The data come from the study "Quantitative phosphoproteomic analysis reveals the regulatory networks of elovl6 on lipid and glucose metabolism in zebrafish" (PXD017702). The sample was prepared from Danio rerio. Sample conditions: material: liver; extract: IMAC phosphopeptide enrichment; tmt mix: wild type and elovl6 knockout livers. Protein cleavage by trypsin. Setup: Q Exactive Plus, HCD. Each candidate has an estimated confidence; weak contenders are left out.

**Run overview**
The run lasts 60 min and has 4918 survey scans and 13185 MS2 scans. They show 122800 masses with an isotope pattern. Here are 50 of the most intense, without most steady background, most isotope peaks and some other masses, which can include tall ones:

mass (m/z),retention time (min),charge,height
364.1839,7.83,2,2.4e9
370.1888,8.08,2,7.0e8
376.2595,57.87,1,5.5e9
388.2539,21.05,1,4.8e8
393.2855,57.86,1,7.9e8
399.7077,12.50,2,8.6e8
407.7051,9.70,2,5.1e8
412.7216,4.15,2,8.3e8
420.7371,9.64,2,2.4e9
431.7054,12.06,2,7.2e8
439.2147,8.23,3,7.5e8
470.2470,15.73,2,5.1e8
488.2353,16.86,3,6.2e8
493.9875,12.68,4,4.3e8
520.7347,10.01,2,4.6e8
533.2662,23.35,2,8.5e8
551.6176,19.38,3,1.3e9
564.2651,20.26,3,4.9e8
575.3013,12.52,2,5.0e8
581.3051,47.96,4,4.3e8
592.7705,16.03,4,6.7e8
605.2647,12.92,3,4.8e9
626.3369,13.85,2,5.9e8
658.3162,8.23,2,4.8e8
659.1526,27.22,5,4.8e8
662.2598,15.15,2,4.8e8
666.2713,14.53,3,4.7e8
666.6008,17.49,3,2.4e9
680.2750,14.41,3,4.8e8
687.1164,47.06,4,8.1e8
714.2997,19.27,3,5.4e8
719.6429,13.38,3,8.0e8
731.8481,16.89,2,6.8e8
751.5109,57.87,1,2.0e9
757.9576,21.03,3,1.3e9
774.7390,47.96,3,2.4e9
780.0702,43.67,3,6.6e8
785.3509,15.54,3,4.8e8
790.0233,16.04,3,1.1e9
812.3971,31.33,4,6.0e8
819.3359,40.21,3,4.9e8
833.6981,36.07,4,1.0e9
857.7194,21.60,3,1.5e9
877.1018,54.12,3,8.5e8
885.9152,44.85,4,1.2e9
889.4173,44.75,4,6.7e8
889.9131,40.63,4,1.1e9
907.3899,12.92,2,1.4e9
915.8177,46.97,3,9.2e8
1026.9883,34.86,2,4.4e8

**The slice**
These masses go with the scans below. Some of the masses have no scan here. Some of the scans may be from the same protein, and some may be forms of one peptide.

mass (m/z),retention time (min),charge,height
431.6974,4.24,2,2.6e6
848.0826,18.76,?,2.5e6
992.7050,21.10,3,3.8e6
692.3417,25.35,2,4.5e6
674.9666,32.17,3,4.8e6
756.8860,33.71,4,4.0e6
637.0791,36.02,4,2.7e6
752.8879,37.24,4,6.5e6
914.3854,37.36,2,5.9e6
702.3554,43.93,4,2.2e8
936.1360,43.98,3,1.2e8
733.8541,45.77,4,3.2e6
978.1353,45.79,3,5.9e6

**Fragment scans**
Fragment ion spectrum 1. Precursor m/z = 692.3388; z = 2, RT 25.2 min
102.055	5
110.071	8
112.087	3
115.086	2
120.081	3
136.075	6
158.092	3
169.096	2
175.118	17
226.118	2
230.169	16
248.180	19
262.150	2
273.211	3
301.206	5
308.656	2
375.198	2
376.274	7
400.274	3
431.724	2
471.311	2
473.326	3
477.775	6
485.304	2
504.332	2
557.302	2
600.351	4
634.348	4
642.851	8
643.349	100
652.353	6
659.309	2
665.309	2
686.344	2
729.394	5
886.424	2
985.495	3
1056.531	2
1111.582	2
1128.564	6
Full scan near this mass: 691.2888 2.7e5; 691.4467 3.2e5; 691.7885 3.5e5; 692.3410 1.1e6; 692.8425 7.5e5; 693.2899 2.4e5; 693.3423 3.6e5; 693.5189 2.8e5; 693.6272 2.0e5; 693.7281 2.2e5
Fragment assignments:
  175.118 y(1)
  375.198 y(3)
  301.206 b(1)
  400.274 b(2)
  471.311 b(3)
  600.351 b(4)
  729.394 b(5)
  158.092 y(1)-17
  557.302 y(5)-98
  686.344 y(6)-98
  886.424 y(8)-98
  985.495 y(9)-98
  1111.582 b(9)-98
  273.211 a(1)
  643.349 prec-98^2
  102.055 imm(E)
  112.087 imm(R-17)
  230.169 whole tag
Likeliest peptide: [+229.1629]-AVAEELS[+79.9663]AER
How sure: 0.99

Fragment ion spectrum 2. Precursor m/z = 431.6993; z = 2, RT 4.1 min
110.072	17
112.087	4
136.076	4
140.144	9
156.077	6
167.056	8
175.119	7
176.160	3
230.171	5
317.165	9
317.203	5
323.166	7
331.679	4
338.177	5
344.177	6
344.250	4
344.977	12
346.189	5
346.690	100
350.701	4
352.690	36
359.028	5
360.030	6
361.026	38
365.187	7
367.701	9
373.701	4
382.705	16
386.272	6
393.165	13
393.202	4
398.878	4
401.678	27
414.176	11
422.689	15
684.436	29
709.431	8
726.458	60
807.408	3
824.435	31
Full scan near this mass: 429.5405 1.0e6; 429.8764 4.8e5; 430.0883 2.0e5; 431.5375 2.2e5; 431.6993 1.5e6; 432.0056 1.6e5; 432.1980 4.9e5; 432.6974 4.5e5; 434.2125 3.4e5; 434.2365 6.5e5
Fragment assignments: no assignments
Likeliest peptide: not identified

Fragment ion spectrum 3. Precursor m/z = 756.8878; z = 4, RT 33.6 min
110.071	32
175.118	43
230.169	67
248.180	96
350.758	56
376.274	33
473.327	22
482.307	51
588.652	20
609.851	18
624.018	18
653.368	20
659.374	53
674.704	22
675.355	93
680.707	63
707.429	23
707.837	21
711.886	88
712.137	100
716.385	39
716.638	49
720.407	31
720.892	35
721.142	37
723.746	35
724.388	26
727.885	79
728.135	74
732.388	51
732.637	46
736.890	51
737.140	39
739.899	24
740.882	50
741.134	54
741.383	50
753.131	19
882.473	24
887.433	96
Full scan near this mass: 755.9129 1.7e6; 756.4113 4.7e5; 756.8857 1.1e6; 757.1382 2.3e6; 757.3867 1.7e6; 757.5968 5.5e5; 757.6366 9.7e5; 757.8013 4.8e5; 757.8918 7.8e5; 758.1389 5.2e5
Fragment assignments:
  175.118 y(1)
  675.355 y(6)
  887.433 y(8)
  350.758 b(2)^2
  624.018 b(13)^3
  732.388 prec-98^4
  740.882 prec-64^4
  230.169 whole tag
  732.637 prec-98^4 M+1
  741.134 prec-64^4 M+1
  741.383 prec-64^4 M+2
Likeliest peptide: [+229.1629]-LK[+229.1629]PASGRPLC[+57.0215]PSM[+15.9949]ST[+79.9663]PDGWGVTR
How sure: 0.20
Other possibilities: [+229.1629]-LK[+229.1629]PAS[+79.9663]GRPLC[+57.0215]PSM[+15.9949]STPDGWGVTR, 0.20; [+229.1629]-LK[+229.1629]PASGRPLC[+57.0215]PSM[+15.9949]S[+79.9663]TPDGWGVTR, 0.10; [+229.1629]-LK[+229.1629]PASGRPLC[+57.0215]PS[+79.9663]M[+15.9949]STPDGWGVTR, 0.05
Too few site-determining ions to place the modification firmly.

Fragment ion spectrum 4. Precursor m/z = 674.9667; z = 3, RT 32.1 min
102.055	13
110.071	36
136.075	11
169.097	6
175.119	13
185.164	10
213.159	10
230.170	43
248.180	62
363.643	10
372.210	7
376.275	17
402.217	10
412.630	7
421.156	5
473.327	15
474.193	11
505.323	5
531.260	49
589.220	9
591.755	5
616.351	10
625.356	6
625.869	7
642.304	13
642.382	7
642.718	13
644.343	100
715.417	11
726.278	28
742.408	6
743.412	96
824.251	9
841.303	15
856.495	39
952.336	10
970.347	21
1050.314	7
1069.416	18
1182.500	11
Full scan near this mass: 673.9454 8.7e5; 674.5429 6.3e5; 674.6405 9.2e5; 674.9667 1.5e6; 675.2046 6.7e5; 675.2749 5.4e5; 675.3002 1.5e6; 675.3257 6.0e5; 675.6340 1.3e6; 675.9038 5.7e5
Fragment assignments:
  824.251 y(6)
  412.630 y(6)^2
  402.217 b(2)
  531.260 b(3)
  644.343 b(4)
  743.412 b(5)
  856.495 b(6)
  474.193 y(4)-98
  589.220 y(5)-98
  726.278 y(6)-98
  363.643 y(6)-98^2
  841.303 y(7)-98
  421.156 y(7)-98^2
  970.347 y(8)-98
  1050.314 y(8)-18
  1069.416 y(9)-98
  1182.500 y(10)-98
  591.755 y(10)-98^2
  616.351 a(4)
  715.417 a(5)
  642.304 prec-98^3
  185.164 internal LV-28
  213.159 internal LV
  102.055 imm(E)
  110.071 imm(H)
  230.170 whole tag
Likeliest peptide: [+229.1629]-GDELVLVEDHDRDS[+79.9663]D
How sure: 0.99

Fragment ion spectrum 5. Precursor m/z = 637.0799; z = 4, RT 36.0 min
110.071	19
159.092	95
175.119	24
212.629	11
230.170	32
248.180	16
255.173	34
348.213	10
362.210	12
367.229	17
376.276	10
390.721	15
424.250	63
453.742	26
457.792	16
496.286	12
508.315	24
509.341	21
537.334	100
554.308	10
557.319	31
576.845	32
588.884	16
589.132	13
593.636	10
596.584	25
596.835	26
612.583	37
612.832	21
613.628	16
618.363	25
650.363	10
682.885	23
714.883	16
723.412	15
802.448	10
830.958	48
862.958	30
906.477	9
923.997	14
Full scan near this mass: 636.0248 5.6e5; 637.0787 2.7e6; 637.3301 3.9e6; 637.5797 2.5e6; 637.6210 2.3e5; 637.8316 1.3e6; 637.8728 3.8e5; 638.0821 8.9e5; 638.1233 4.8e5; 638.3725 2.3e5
Fragment assignments:
  175.119 y(1)
  557.319 y(4)
  457.792 y(5)^2
  508.315 y(6)^2
  576.845 y(7)^2
  650.363 y(8)^2
  714.883 y(9)^2
  367.229 b(1)
  424.250 b(2)
  212.629 b(2)^2
  537.334 b(3)
  723.412 b(4)
  362.210 b(4)^2
  390.721 b(5)^2
  618.363 y(8)-64^2
  682.885 y(9)-64^2
  862.958 y(13)-98^2
  906.477 b(7)-98
  453.742 b(7)-98^2
  509.341 a(3)
  612.583 prec-98^4
  110.071 imm(H)
  159.092 imm(W)
  230.170 whole tag
  612.832 prec-98^4 M+1
Likeliest peptide: [+229.1629]-HGLWGS[+79.9663]GLEM[+15.9949]HTK[+229.1629]PWVR
How sure: 0.99

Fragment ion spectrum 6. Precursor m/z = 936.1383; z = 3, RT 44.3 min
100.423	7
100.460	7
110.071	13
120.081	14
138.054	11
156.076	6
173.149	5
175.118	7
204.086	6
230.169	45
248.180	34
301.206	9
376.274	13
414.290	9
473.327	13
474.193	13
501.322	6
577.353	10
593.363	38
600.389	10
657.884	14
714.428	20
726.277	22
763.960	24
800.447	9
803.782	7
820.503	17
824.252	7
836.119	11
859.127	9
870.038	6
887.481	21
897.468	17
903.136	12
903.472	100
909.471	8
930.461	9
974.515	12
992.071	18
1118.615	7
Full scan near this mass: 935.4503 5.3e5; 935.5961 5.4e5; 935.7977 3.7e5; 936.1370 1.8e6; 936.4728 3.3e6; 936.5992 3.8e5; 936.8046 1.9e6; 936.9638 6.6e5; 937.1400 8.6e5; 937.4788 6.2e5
Fragment assignments:
  824.252 y(6)
  301.206 b(1)
  414.290 b(2)
  593.363 b(7)^2
  657.884 b(8)^2
  714.428 b(9)^2
  763.960 b(10)^2
  820.503 b(11)^2
  870.038 b(12)^2
  992.071 b(14)^2
  474.193 y(4)-98
  726.277 y(6)-98
  903.472 prec-98^3
  930.461 prec-17^3
  600.389 internal LEK[+229.1629]
  110.071 imm(H)
  230.169 whole tag
Likeliest peptide: [+229.1629]-ALLEK[+229.1629]GDELVLVEDHDRDS[+79.9663]D
How sure: 0.99

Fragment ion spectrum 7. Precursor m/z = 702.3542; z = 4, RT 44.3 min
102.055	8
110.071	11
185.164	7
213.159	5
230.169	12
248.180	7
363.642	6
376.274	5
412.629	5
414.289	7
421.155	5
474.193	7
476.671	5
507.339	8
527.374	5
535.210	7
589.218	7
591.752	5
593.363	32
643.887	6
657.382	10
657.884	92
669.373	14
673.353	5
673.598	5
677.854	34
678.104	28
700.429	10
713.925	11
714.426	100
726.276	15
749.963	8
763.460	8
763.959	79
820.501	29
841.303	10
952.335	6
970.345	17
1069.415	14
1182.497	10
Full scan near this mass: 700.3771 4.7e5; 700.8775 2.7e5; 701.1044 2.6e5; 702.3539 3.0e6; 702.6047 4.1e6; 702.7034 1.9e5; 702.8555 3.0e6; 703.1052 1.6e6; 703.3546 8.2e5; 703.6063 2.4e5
The same neutral mass as scan 6, at another charge and at about the same time. Recurring here: that scan's b(2), b(7)^2, b(8)^2, b(9)^2, b(10)^2 and b(11)^2.
Fragment assignments:
  412.629 y(6)^2
  414.289 b(2)
  527.374 b(3)
  507.339 b(5)^2
  593.363 b(7)^2
  657.884 b(8)^2
  714.426 b(9)^2
  763.959 b(10)^2
  820.501 b(11)^2
  474.193 y(4)-98
  589.218 y(5)-98
  726.276 y(6)-98
  363.642 y(6)-98^2
  841.303 y(7)-98
  421.155 y(7)-98^2
  970.345 y(8)-98
  1069.415 y(9)-98
  535.210 y(9)-98^2
  1182.497 y(10)-98
  591.752 y(10)-98^2
  677.854 prec-98^4
  185.164 internal LV-28
  213.159 internal LV
  102.055 imm(E)
  110.071 imm(H)
  230.169 whole tag
  678.104 prec-98^4 M+1
Likeliest peptide: [+229.1629]-ALLEK[+229.1629]GDELVLVEDHDRDS[+79.9663]D
How sure: 0.99

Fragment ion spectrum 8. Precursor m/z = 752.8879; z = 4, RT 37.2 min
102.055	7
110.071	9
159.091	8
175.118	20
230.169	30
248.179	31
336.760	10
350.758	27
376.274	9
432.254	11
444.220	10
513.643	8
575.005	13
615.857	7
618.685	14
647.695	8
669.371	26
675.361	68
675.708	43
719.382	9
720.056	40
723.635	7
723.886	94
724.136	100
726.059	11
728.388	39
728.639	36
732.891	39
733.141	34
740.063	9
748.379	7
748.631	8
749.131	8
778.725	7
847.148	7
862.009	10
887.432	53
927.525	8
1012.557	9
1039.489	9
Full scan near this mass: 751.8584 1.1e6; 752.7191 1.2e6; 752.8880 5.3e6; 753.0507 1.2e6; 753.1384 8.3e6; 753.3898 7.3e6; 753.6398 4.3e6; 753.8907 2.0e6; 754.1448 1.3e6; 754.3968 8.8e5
Fragment assignments:
  175.118 y(1)
  432.254 y(4)
  887.432 y(8)
  444.220 y(8)^2
  350.758 b(2)^2
  513.643 b(10)^3
  862.009 b(12)^2
  575.005 b(12)^3
  927.525 b(13)^2
  618.685 b(13)^3
  647.695 b(14)^3
  778.725 b(17)^3
  1012.557 b(15)-98^2
  728.388 prec-98^4
  748.379 prec-18^4
  748.631 prec-17^4
  159.091 imm(W)
  230.169 whole tag
  728.639 prec-98^4 M+1
Likeliest peptide: [+229.1629]-LK[+229.1629]PASGRPLC[+57.0215]PSMST[+79.9663]PDGWGVTR
How sure: 0.55
Other possibilities: [+229.1629]-LK[+229.1629]PASGRPLC[+57.0215]PSMS[+79.9663]TPDGWGVTR, 0.30
Too few site-determining ions to place the modification firmly.

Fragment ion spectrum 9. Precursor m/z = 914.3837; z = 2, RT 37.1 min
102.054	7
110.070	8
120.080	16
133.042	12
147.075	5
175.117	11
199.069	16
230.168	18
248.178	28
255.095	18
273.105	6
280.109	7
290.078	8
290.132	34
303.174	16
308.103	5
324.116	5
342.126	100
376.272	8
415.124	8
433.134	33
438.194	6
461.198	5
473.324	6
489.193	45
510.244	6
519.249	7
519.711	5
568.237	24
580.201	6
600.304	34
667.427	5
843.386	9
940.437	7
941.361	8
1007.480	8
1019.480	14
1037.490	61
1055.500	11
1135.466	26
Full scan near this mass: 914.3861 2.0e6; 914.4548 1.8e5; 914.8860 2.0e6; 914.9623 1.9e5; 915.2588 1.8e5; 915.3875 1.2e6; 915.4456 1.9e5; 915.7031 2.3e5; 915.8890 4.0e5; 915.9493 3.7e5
Fragment assignments:
  175.117 y(1)
  303.174 y(2)
  600.304 y(5)
  941.361 y(8)
  519.711 y(9)^2
  1135.466 y(10)
  568.237 y(10)^2
  273.105 b(2)
  433.134 b(3)
  580.201 b(4)
  843.386 y(8)-98
  940.437 y(9)-98
  1037.490 y(10)-98
  519.249 y(10)-98^2
  255.095 b(2)-18
  415.124 b(3)-18
  280.109 internal C[+57.0215]F-28
  290.078 internal EC[+57.0215]
  308.103 internal C[+57.0215]F
  102.054 imm(E)
  120.080 imm(F)
  133.042 imm(C(cam))
Likeliest peptide: [+42.0106]-TEC[+57.0215]FLPPSSS[+79.9663]PAEQR
How sure: 0.65
Other possibilities: [+42.0106]-TEC[+57.0215]FLPPS[+79.9663]SSPAEQR, 0.20; [+42.0106]-TEC[+57.0215]FLPPSS[+79.9663]SPAEQR, 0.10
Too few site-determining ions to place the modification firmly.

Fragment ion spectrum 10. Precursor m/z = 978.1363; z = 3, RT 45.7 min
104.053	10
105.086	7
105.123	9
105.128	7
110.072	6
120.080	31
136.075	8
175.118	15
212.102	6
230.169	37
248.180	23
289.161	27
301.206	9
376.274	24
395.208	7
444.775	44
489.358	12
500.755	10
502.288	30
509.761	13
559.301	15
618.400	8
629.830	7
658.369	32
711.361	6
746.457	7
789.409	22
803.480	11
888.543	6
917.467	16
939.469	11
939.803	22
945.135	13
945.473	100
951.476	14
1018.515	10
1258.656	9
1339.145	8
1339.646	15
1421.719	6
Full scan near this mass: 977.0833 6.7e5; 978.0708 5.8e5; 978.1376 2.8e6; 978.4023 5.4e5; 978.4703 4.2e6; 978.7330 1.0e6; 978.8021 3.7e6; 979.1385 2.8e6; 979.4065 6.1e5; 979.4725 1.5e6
Fragment assignments:
  175.118 y(1)
  289.161 y(2)
  888.543 y(5)
  444.775 y(5)^2
  502.288 y(6)^2
  301.206 b(1)
  559.301 b(4)
  658.369 b(5)
  789.409 b(6)
  917.467 b(7)
  1018.515 b(8)
  1258.656 y(9)-98
  629.830 y(9)-98^2
  1421.719 y(10)-98
  711.361 y(10)-98^2
  945.473 prec-98^3
  104.053 imm(M)
  120.080 imm(F)
  136.075 imm(Y)
  230.169 whole tag
Likeliest peptide: [+229.1629]-AGSNVMQTFTFYAS[+79.9663]DDK[+229.1629]LENR
How sure: 0.99

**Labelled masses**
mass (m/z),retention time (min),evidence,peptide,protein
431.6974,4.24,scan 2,not assigned,-
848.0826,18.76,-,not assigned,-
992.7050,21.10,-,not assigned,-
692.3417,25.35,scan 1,[+229.1629]-AVAEELS[+79.9663]AER,bhmt
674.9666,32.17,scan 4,[+229.1629]-GDELVLVEDHDRDS[+79.9663]D,cavin1b
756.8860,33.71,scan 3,[+229.1629]-LK[+229.1629]PASGRPLC[+57.0215]PSM[+15.9949]ST[+79.9663]PDGWGVTR (only a guess),"bhmt, if the peptide is right"
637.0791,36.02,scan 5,[+229.1629]-HGLWGS[+79.9663]GLEM[+15.9949]HTK[+229.1629]PWVR,bhmt
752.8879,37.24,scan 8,[+229.1629]-LK[+229.1629]PASGRPLC[+57.0215]PSMST[+79.9663]PDGWGVTR (site uncertain),bhmt
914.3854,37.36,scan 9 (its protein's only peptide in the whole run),[+42.0106]-TEC[+57.0215]FLPPSSS[+79.9663]PAEQR (site uncertain),ralbp1 (rests on one peptide)
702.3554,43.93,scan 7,[+229.1629]-ALLEK[+229.1629]GDELVLVEDHDRDS[+79.9663]D,cavin1b
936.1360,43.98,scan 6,[+229.1629]-ALLEK[+229.1629]GDELVLVEDHDRDS[+79.9663]D,cavin1b
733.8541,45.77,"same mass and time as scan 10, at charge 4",[+229.1629]-AGSNVMQTFTFYAS[+79.9663]DDK[+229.1629]LENR,bhmt
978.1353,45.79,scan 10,[+229.1629]-AGSNVMQTFTFYAS[+79.9663]DDK[+229.1629]LENR,bhmt

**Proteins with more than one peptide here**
- Scans 1, 5, 8 and 10: 4 peptides of Betaine--homocysteine S-methyltransferase 1 (bhmt, Q32LQ4). These scans cover residues 63-83, 304-313, 323-339 and 350-372 of its 400 residues. Scan 3 may belong here too.
- Scans 4, 6 and 7: 2 peptides of Caveolae-associated protein 1b (cavin1b, A6NA21). These scans cover residues 435-454 of its 454 residues.